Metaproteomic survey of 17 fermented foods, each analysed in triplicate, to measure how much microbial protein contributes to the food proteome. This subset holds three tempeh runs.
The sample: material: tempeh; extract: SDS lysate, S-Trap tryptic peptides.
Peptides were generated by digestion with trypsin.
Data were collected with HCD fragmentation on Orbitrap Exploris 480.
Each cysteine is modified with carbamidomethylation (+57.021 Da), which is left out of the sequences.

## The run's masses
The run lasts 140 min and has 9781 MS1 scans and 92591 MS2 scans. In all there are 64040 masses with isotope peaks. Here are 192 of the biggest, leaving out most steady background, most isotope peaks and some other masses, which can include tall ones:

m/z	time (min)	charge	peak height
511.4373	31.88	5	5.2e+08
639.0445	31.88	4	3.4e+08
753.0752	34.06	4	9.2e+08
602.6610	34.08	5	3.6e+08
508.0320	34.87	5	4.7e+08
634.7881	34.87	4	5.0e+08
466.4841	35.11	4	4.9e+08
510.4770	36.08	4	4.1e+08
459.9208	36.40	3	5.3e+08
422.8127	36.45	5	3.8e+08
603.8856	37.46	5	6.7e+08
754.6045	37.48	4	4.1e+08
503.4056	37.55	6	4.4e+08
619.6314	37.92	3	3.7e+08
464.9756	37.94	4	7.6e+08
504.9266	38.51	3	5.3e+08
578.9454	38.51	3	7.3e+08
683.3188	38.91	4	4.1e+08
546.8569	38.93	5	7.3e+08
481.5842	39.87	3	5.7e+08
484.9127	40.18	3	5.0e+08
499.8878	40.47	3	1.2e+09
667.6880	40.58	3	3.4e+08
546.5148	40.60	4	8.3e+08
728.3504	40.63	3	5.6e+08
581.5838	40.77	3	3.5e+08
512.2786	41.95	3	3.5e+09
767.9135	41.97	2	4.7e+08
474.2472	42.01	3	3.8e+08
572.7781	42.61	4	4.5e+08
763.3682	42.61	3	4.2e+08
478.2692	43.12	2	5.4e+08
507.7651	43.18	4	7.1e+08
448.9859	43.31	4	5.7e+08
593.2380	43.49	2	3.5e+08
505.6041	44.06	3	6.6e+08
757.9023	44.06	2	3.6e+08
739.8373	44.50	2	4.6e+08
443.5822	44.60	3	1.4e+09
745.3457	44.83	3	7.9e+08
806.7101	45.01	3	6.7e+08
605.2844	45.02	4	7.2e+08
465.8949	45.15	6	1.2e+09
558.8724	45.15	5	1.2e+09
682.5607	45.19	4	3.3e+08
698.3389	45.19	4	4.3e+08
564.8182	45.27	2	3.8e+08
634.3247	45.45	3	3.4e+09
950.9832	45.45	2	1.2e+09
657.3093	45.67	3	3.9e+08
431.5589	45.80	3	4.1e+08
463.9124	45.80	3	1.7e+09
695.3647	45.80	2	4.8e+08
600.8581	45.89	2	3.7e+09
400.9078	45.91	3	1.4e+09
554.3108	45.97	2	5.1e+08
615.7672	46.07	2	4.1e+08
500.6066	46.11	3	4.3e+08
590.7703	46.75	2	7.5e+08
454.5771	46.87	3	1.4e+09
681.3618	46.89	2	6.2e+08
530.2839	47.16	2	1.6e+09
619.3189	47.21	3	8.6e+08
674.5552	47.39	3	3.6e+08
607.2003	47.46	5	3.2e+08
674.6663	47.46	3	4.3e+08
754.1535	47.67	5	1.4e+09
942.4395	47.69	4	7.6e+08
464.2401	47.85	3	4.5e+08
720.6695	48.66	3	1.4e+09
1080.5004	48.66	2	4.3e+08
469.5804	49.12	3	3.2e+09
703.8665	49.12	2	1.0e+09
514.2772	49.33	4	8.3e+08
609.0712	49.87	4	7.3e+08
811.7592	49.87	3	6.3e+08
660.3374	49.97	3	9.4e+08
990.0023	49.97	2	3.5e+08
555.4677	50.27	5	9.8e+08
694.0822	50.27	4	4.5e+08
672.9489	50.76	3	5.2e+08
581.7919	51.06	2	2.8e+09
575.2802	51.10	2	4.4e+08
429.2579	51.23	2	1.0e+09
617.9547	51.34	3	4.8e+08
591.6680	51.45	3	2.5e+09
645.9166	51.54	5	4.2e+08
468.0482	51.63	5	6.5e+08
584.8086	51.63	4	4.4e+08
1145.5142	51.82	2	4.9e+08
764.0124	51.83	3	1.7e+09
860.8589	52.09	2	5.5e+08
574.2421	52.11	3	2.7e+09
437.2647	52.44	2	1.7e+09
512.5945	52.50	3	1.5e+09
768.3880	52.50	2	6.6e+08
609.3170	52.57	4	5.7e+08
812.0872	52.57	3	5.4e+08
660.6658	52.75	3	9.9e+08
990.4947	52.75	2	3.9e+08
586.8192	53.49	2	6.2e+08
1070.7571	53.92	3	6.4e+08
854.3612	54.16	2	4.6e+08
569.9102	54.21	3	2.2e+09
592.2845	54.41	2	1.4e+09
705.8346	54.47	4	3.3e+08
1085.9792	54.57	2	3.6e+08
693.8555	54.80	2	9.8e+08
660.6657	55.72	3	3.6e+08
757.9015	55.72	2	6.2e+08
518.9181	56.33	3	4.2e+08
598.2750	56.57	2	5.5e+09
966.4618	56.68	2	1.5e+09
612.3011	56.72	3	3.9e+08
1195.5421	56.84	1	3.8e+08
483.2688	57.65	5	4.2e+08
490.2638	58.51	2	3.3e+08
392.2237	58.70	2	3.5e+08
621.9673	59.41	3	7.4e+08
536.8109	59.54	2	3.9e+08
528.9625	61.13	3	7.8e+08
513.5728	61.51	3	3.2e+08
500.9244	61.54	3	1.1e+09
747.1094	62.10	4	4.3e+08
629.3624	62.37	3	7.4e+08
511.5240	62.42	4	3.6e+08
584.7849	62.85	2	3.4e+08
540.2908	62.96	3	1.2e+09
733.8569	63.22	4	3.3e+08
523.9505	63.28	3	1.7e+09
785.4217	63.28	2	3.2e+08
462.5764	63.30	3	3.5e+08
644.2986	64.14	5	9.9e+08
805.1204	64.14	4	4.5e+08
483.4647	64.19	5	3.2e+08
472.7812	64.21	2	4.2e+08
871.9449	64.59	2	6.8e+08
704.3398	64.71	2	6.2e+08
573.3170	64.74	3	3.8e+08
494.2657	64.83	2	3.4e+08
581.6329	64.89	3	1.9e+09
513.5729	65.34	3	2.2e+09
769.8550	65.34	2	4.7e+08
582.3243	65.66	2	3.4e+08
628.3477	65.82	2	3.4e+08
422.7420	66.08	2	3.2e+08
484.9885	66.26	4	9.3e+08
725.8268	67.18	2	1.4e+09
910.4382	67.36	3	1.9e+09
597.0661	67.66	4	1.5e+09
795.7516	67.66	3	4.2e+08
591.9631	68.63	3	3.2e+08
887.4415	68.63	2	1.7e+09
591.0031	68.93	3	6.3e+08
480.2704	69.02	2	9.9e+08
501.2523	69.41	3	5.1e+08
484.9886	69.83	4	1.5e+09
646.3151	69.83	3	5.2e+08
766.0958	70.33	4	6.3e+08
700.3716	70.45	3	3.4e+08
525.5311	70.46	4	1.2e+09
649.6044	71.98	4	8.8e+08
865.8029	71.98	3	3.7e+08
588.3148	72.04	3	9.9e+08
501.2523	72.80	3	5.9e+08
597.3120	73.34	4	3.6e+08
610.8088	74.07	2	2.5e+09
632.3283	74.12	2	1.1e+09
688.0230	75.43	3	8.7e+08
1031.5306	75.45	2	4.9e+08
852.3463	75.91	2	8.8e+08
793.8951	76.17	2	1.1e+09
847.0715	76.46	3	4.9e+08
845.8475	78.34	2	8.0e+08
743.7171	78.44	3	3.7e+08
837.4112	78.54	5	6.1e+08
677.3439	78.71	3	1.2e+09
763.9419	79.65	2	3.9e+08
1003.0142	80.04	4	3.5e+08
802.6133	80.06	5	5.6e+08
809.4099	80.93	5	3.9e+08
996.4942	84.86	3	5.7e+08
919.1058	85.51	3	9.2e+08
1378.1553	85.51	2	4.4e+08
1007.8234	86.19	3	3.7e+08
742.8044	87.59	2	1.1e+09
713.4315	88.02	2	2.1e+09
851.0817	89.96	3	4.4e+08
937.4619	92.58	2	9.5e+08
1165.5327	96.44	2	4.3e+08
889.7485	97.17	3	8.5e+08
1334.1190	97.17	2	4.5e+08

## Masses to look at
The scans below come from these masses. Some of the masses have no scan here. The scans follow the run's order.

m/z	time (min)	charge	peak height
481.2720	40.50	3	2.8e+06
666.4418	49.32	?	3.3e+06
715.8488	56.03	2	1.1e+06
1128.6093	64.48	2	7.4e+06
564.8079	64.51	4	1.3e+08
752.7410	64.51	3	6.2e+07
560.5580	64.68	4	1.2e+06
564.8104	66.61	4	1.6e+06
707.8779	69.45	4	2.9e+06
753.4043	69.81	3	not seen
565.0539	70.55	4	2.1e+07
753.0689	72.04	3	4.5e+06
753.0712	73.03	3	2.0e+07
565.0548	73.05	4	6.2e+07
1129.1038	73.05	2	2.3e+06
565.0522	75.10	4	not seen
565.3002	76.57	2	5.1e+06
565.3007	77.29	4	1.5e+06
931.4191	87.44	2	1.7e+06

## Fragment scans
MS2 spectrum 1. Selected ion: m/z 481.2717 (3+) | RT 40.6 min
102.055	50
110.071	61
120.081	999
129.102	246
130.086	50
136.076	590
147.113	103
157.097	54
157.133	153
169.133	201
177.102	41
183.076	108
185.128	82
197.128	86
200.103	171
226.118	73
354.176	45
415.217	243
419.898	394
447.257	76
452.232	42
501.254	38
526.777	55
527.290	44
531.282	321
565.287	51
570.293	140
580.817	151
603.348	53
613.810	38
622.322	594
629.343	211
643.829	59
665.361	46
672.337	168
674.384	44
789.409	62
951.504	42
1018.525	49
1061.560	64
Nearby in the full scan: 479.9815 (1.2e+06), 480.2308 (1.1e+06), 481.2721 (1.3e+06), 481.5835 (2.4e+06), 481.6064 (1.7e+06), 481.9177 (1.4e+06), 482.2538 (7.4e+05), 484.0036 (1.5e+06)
Possible sequences:
1) LAPVSGKDAGVGSGVK (0.99)
Peaks accounted for: y14(3+) 419.898, y12(2+) 531.282, y1-H2O 129.102, y14(2+) 629.343, a2 157.133, y13(2+) 580.817, y1 147.113, b2 185.128, y5 447.257, y12 1061.560, y9 789.409, y7 603.348, y1-NH3 130.086, y8 674.384

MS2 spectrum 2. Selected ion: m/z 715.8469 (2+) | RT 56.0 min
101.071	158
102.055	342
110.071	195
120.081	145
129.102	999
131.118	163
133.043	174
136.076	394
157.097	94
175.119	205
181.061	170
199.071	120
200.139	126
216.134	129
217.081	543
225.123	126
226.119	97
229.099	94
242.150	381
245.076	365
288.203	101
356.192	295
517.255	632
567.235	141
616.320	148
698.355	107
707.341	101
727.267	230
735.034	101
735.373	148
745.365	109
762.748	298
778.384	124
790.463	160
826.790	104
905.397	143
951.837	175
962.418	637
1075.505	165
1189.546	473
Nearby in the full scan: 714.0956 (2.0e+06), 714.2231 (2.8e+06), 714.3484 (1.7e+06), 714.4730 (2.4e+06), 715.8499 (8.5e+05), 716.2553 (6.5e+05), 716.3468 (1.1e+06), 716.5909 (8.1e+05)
Possible sequences:
1) IQNLGCEVPMNR (0.99)
Peaks accounted for: y8 962.418, y4 517.255, y10 1189.546, b2 242.150, immonium E 102.055, b3 356.192, y1 175.119, immonium C(cam) 133.043, y9 1075.505, immonium Q 101.071, y5 616.320, y7 905.397, b2-NH3 225.123, y6 745.365

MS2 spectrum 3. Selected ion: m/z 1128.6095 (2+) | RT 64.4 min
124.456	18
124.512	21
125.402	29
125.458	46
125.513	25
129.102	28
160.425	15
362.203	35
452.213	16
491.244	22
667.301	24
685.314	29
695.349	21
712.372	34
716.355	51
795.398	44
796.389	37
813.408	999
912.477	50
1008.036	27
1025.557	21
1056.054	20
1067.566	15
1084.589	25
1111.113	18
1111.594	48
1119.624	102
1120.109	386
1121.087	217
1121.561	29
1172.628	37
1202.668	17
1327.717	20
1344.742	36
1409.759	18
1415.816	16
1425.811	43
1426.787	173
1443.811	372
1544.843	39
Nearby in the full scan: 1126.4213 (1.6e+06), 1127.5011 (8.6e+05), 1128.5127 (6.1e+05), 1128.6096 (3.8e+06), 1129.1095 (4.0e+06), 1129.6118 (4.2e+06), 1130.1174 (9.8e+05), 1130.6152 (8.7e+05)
Possible sequences:
1) QIKNNNPFKFLVPPQESQK (0.99)
Peaks accounted for: y7 813.408, b12 1443.811, b12-NH3 1426.787, y6 716.355, y8 912.477, y7-H2O 795.398, y13 1544.843, y7-NH3 796.389, y10 1172.628, b11 1344.742, y3 362.203, b6 712.372, y1-H2O 129.102, y17(2+) 1008.036, b9 1084.589, int(PPQESQ) 667.301, y4 491.244, b6-NH3 695.349, y9 1025.557, b11-NH3 1327.717, a12 1415.816, int(PPQE) 452.213, b9-NH3 1067.566

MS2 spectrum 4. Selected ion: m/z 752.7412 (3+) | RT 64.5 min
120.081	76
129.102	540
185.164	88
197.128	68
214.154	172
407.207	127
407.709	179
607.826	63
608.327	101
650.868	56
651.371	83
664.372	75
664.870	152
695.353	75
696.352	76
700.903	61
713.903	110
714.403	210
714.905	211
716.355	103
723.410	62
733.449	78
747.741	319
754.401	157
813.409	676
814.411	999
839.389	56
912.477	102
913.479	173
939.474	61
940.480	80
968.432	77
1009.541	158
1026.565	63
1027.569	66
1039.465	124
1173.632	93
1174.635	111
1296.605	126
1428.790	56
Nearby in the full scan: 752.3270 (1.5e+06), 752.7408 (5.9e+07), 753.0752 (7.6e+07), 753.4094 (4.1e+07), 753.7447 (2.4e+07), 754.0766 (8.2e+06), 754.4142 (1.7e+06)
The same neutral mass as scan 3, in a different charge state and at about the same time. Shared peaks include that scan's y6, y7 and y8.
Possible sequences:
1) QIKNNNPFKFLVPPQESQK (0.60)
Peaks accounted for: y7 813.409, y1-H2O 129.102, a2 214.154, y7(2+) 407.207, y6 716.355, y8 912.477, y11(2+) M+1 651.371, immonium F 120.081, b8-NH3 939.474, y11(2+) 650.868

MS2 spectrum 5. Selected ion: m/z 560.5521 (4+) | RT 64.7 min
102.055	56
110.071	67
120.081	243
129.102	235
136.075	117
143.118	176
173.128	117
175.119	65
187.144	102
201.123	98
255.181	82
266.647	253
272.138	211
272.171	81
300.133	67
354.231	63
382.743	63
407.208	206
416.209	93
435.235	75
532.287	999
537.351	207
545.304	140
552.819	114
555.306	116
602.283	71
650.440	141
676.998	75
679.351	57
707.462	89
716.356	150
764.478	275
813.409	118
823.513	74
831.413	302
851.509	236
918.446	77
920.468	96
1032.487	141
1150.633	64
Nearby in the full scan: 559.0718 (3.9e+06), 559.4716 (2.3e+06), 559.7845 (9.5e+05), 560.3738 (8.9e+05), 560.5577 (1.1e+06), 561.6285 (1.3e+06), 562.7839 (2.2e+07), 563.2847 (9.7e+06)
Possible sequences:
1) [Gln->pyro-Glu]-QIKNNNPFKFLVPPQESQK (0.60)
Peaks accounted for: immonium F 120.081, y1-H2O 129.102, y7(2+) 407.208, y6 716.356, y7 813.409, y5-NH3 602.283, immonium E 102.055

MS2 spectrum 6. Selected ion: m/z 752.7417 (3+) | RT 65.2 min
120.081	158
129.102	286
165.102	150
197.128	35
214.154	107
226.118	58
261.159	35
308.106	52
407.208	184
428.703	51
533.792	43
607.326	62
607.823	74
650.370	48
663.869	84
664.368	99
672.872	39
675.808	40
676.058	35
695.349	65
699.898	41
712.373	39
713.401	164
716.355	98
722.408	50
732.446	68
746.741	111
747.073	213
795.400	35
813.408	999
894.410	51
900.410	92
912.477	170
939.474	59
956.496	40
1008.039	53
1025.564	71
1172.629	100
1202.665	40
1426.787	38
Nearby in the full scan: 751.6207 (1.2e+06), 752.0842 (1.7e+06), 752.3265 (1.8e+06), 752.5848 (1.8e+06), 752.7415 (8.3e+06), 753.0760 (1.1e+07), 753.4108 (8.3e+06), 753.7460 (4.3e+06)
Same neutral mass as scan 3, in a different charge state. Shared peaks include scan 3's b6, y6, y7, y8, y9, y10 and y17(2+).
Possible sequences:
1) QIKNNNPFKFLVPPQESQK (0.90)
Peaks accounted for: y7 813.408, y1-H2O 129.102, precursor-NH3(3+) 747.073, y7(2+) 407.208, y8 912.477, b12-H2O(2+) 713.401, immonium F 120.081, precursor-H2O(3+) 746.741, a2 214.154, y10 1172.629, b11-H2O(2+) M+1 664.368, y6 716.355, b11-H2O(2+) 663.869, b10-NH3(2+) 607.823, y9 1025.564, int(PFKFLV) 732.446, b6-NH3 695.349, b10-H2O(2+) 607.326, b8-NH3 939.474, int(PQ) 226.118, y17(2+) 1008.039, b12(2+) 722.408, b9-H2O(2+) 533.792, b8 956.496, b6 712.373, b11(2+) 672.872, b12-NH3 1426.787, int(VP) 197.128, int(FL) 261.159, y7-H2O 795.400

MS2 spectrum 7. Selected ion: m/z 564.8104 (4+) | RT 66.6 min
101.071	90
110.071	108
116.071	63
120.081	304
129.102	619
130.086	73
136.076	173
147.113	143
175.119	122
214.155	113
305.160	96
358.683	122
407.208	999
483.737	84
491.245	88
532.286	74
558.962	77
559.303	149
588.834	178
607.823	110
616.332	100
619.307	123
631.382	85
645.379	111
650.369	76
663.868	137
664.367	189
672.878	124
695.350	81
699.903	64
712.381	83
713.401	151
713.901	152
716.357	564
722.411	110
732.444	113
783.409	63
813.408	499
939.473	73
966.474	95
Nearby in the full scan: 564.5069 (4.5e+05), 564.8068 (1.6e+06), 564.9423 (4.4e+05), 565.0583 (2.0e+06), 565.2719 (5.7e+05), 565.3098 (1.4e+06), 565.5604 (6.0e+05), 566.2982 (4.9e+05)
The same neutral mass as scan 3, at another charge, but 2 min later. Recurring here: scan 3's y4, y6 and y7.
Possible sequences:
1) QIKNNNPFKFLVPPQESQK (0.90)
Peaks accounted for: y7(2+) 407.208, y1-H2O 129.102, y6 716.357, y7 813.408, immonium F 120.081, b11-NH3(2+) 664.367, b12-NH3(2+) 713.901, b12-H2O(2+) 713.401, y1 147.113, b11-H2O(2+) 663.868, b11(2+) 672.878, y5 619.307, y6(2+) 358.683, int(PFKFLV) 732.444, a2 214.155, b12(2+) 722.411, b10-NH3(2+) 607.823, b10(2+) 616.332, a1 101.071, y4 491.245, b6-NH3 695.350, y1-NH3 130.086, b8-NH3 939.473

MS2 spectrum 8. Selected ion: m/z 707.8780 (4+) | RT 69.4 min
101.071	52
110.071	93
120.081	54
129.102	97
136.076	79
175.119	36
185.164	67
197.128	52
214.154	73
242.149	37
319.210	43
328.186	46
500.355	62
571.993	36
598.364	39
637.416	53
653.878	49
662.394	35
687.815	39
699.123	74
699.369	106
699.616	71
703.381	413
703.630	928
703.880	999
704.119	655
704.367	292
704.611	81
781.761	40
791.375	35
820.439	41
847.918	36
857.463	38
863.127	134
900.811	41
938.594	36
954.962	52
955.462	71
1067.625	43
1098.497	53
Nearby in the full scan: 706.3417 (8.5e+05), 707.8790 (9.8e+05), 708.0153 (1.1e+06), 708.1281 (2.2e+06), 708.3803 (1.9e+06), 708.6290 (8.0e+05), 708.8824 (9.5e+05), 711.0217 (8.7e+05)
Possible sequences: unknown

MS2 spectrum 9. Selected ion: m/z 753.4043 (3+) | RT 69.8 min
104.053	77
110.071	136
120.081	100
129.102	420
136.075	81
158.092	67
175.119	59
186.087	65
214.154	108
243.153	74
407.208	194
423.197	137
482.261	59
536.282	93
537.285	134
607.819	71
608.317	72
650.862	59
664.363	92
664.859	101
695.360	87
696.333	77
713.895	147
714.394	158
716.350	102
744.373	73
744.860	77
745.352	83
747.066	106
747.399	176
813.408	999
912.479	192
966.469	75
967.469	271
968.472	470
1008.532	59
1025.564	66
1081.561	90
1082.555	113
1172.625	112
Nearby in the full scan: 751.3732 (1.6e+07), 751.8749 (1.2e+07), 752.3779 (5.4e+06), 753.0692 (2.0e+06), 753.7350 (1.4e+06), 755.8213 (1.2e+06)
Possible sequences:
1) QIKNNN[Deamidated]PFKFLVPPQESQK as its M+1 isotope (0.80)
Peaks accounted for: y7 813.408, y1-H2O 129.102, y7(2+) 407.208, y8 912.479, precursor-NH3(3+) 747.399, b12-NH3(2+) 714.394, b12-H2O(2+) 713.895, y10 1172.625, a2 214.154, precursor-H2O(3+) 747.066, y6 716.350, b11-NH3(2+) 664.859, immonium F 120.081, b11-H2O(2+) 664.363, b6-H2O 695.360, b6-NH3 696.333, b10-NH3(2+) 608.317, b10-H2O(2+) 607.819, y9 1025.564, y17(2+) 1008.532, y11(2+) 650.862

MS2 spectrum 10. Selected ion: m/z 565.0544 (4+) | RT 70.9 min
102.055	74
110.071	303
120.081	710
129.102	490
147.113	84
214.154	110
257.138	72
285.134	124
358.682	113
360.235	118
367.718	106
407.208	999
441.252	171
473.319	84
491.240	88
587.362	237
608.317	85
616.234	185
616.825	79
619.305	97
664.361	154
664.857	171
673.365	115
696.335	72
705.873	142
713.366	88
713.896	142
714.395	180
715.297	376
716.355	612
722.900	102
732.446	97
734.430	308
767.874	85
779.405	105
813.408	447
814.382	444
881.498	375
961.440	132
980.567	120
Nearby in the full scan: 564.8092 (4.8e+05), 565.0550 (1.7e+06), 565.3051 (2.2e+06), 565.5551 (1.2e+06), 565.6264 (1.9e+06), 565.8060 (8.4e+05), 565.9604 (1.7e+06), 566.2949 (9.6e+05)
Possible sequences:
1) QIKN[Deamidated]NNPFKFLVPPQESQK (0.30)
2) QIKNNN[Deamidated]PFKFLVPPQESQK (0.25)
3) QIKNN[Deamidated]NPFKFLVPPQESQK (0.20)
4) Q[Deamidated]IKNNNPFKFLVPPQESQK (0.10)
Peaks accounted for, assuming the first: y7(2+) 407.208, immonium F 120.081, y6 716.355, y1-H2O 129.102, y7 813.408, b12-H2O(2+) M+1 714.395, b11-NH3(2+) 664.857, b11-H2O(2+) 664.361, b12-H2O(2+) 713.896, b11(2+) 673.365, y6(2+) 358.682, a2 214.154, b12(2+) 722.900, int(PFKFLV) 732.446, y5 619.305, y4 491.240, y1 147.113, b10(2+) 616.825, immonium E 102.055, b6-NH3 696.335

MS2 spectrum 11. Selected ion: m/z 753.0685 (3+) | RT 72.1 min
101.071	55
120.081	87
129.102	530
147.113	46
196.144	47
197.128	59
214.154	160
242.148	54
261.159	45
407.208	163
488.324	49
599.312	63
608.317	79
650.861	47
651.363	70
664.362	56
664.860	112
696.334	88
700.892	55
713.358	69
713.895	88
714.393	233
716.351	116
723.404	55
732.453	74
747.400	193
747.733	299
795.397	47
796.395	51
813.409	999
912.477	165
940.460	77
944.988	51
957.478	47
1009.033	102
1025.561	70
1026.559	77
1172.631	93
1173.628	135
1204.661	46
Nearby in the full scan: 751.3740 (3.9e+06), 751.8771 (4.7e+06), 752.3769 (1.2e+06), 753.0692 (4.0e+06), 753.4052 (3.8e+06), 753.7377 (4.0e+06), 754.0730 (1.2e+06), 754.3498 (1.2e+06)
Possible sequences:
1) QIKNN[Deamidated]NPFKFLVPPQESQK (0.50)
2) QIKN[Deamidated]NNPFKFLVPPQESQK (0.40)
Peaks accounted for, assuming the first: y7 813.409, y1-H2O 129.102, precursor-NH3(3+) M+1 747.733, b12-NH3(2+) 714.393, precursor-NH3(3+) 747.400, y8 912.477, y7(2+) 407.208, a2 214.154, y10 M+1 1173.628, y6 716.351, y10 1172.631, b6-NH3 696.334, b12-H2O(2+) 713.895, immonium F 120.081, b10-NH3(2+) 608.317, y9 M+1 1026.559, y9 1025.561, y11(2+) M+1 651.363, b6 713.358, b5 599.312, int(VP) 197.128, b11-H2O(2+) 664.362, a1 101.071, b2 242.148, int(KFLV) 488.324, y7-H2O 795.397, y11(2+) 650.861, b8 957.478, y1 147.113, int(FL) 261.159

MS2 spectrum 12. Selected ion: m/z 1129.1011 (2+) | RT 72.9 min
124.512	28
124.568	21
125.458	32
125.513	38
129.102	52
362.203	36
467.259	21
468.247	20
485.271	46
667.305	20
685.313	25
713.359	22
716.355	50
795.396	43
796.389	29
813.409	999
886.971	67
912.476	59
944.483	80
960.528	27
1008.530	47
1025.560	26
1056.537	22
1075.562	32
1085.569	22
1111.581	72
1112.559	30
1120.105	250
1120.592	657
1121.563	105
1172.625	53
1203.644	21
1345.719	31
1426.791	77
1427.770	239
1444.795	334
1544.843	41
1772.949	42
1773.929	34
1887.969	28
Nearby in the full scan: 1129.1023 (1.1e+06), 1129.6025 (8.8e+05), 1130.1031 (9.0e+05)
Relative to scan 3, the neutral mass is about 0.98 Da heavier. Shared peaks include scan 3's y3, y6, y7, y8, y9, y10 and y13. Moved by the same mass, divided by the ion's charge: scan 3's b6 to 713.359, b9 to 1085.569, b11 to 1345.719, b12 to 1444.795, y17(2+) to 1008.530.
Possible sequences:
1) QIKN[Deamidated]NNPFKFLVPPQESQK (0.99)
Peaks accounted for: y7 813.409, precursor-NH3(2+) 1120.592, b12 1444.795, precursor-H2O(2+) 1120.105, b12-NH3 1427.770, y16(2+) 944.483, b12-H2O 1426.791, y15(2+) 886.971, y8 912.476, y10 1172.625, y1-H2O 129.102, y6 716.355, y17(2+) 1008.530, b4 485.271, y7-H2O 795.396, y13 1544.843, y3 362.203, b11 1345.719, y7-NH3 796.389, y16 1887.969, y9 1025.560, b9 1085.569, b6 713.359, b4-H2O 467.259, int(PPQESQ) 667.305, b4-NH3 468.247

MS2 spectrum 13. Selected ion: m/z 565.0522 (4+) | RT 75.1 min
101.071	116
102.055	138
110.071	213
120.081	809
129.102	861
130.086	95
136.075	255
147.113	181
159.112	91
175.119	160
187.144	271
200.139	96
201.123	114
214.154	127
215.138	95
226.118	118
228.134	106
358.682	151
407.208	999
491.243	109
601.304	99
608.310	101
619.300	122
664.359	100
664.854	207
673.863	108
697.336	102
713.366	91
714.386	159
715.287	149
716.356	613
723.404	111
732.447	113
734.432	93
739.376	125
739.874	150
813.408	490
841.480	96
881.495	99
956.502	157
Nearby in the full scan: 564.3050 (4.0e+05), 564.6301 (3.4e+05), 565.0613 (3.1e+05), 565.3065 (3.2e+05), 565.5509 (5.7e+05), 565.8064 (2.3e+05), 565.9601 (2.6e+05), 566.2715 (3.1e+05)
Possible sequences:
1) QIKNNN[Deamidated]PFKFLVPPQESQK (0.25)
2) QIKN[Deamidated]NNPFKFLVPPQESQK (0.25)
3) QIKNN[Deamidated]NPFKFLVPPQESQK (0.20)
4) Q[Deamidated]IKNNNPFKFLVPPQESQK (0.10)
Peaks accounted for, assuming the first: y7(2+) 407.208, y1-H2O 129.102, immonium F 120.081, y6 716.356, y7 813.408, b11-NH3(2+) 664.854, y1 147.113, b12-NH3(2+) 714.386, y6(2+) 358.682, immonium E 102.055, a2 214.154, y5 619.300, int(PQ) 226.118, a1 101.071, int(PFKFLV) 732.447, y4 491.243, b10-NH3(2+) 608.310, b11-H2O(2+) 664.359, y1-NH3 130.086

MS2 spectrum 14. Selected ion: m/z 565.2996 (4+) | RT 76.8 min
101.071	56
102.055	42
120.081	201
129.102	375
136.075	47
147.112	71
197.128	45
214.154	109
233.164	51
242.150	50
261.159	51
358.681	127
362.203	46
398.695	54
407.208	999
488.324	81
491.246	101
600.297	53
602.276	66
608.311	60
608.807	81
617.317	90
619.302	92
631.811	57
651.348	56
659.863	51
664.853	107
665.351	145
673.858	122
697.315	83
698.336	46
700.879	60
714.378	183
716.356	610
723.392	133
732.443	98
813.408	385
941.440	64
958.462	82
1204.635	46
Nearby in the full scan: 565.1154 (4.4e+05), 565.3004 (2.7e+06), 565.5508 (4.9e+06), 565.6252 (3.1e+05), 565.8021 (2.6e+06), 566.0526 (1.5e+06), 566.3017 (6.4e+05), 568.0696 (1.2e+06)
Relative to scan 12, this peptide measures about 0.98 Da heavier. Recurring here: scan 12's y3, y6 and y7.
Possible sequences:
1) QIKN[Deamidated]N[Deamidated]NPFKFLVPPQESQK (0.80)
2) QIKN[Deamidated]NN[Deamidated]PFKFLVPPQESQK (0.05)
3) QIKNN[Deamidated]N[Deamidated]PFKFLVPPQESQK (0.05)
Peaks accounted for, assuming the first: y7(2+) 407.208, y6 716.356, y7 813.408, y1-H2O 129.102, immonium F 120.081, b11-NH3(2+) 665.351, b12(2+) 723.392, y6(2+) 358.681, b11(2+) 673.858, a2 214.154, b11-H2O(2+) 664.853, y4 491.246, int(PFKFLV) 732.443, y5 619.302, b10(2+) 617.317, b6-NH3 697.315, b8 958.462, b10-NH3(2+) 608.807, int(KFLV) 488.324, y1 147.112, y5-NH3 602.276, b8-NH3 941.440, b10-H2O(2+) 608.311, a1 101.071, y7-NH3(2+) 398.695, b5 600.297, int(FL) 261.159, int(FL-CO) 233.164, b2 242.150, y3 362.203, int(VP) 197.128, immonium E 102.055

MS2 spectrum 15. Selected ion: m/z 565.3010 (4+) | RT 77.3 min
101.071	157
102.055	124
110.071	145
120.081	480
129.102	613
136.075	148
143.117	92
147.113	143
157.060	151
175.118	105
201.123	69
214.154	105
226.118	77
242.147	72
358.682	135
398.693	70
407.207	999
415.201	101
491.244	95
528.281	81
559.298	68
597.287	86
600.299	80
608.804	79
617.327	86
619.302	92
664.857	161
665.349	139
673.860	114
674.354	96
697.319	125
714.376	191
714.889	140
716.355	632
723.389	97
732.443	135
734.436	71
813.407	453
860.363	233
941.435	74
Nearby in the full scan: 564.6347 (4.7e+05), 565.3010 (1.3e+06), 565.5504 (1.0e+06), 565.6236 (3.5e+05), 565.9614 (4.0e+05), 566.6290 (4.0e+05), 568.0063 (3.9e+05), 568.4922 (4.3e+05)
Compared with scan 7, this peptide measures about 1.96 Da heavier. The peaks in common include scan 7's y1, y4, y5, y6, y6(2+), y7 and y7(2+). Shifted by that mass, divided by the ion's charge: scan 7's b11(2+) to 673.860, b12(2+) to 723.389.
Possible sequences:
1) QIKN[Deamidated]N[Deamidated]NPFKFLVPPQESQK (0.75)
2) QIKN[Deamidated]NN[Deamidated]PFKFLVPPQESQK (0.05)
3) QIKNN[Deamidated]N[Deamidated]PFKFLVPPQESQK (0.05)
Peaks accounted for, assuming the first: y7(2+) 407.207, y6 716.355, y1-H2O 129.102, immonium F 120.081, y7 813.407, b12-H2O(2+) 714.376, b11-H2O(2+) 664.857, a1 101.071, y1 147.113, b11-NH3(2+) 665.349, y6(2+) 358.682, int(PFKFLV) 732.443, b6-NH3 697.319, immonium E 102.055, b11(2+) 673.860, a2 214.154, b12(2+) 723.389, y4 491.244, y5 619.302, b5 600.299, b10-NH3(2+) 608.804, int(PQ) 226.118, b8-NH3 941.435, b2 242.147, y7-NH3(2+) 398.693

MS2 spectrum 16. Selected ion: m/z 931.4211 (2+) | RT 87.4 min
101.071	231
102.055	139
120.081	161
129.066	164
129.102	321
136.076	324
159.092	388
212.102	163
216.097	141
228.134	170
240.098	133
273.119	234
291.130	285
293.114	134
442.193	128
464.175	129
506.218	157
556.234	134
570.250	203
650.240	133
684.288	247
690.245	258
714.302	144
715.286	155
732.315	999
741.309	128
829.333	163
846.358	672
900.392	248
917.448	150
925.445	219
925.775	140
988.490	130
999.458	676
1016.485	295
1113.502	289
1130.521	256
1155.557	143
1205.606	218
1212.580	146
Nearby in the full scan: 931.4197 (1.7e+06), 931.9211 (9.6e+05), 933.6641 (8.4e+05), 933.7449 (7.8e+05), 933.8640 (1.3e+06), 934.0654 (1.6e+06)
Possible sequences:
1) YEGNWGPLVNPESQQGS (0.99)
Peaks accounted for: y7 732.315, b9-NH3 999.458, y8 846.358, immonium W 159.092, immonium Y 136.076, b9 1016.485, b10-NH3 1113.502, y3 291.130, b6-NH3 690.245, b10 1130.521, b8-NH3 900.392, y3-H2O 273.119, immonium Q 101.071, int(PESQQ) 570.250, int(NP) 212.102, y8-NH3 829.333, y5 506.218, y7-NH3 715.286, y12 1212.580, y7-H2O 714.302, y11 1155.557, int(SQ) 216.097, immonium E 102.055, b2 293.114, a9 988.490, b4 464.175, int(PESQ) 442.193

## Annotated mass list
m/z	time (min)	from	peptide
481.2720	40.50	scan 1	LAPVSGKDAGVGSGVK
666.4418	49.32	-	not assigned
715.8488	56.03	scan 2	IQNLGCEVPMNR
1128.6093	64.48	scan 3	QIKNNNPFKFLVPPQESQK
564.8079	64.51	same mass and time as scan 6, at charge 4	QIKNNNPFKFLVPPQESQK
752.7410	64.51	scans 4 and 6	QIKNNNPFKFLVPPQESQK
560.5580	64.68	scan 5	[Gln->pyro-Glu]-QIKNNNPFKFLVPPQESQK (uncertain)
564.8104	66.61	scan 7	QIKNNNPFKFLVPPQESQK
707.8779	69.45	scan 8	not assigned
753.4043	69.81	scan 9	QIKNNN[Deamidated]PFKFLVPPQESQK as its M+1 isotope (uncertain)
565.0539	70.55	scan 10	QIKN[Deamidated]NNPFKFLVPPQESQK (site uncertain)
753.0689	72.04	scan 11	QIKNN[Deamidated]NPFKFLVPPQESQK (site uncertain)
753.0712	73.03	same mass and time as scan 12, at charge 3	QIKN[Deamidated]NNPFKFLVPPQESQK
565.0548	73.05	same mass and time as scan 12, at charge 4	QIKN[Deamidated]NNPFKFLVPPQESQK
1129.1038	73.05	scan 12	QIKN[Deamidated]NNPFKFLVPPQESQK
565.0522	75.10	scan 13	QIKNNN[Deamidated]PFKFLVPPQESQK (site uncertain)
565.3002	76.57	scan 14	QIKN[Deamidated]N[Deamidated]NPFKFLVPPQESQK (site uncertain)
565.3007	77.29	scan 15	QIKN[Deamidated]N[Deamidated]NPFKFLVPPQESQK (site uncertain)
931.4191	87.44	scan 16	YEGNWGPLVNPESQQGS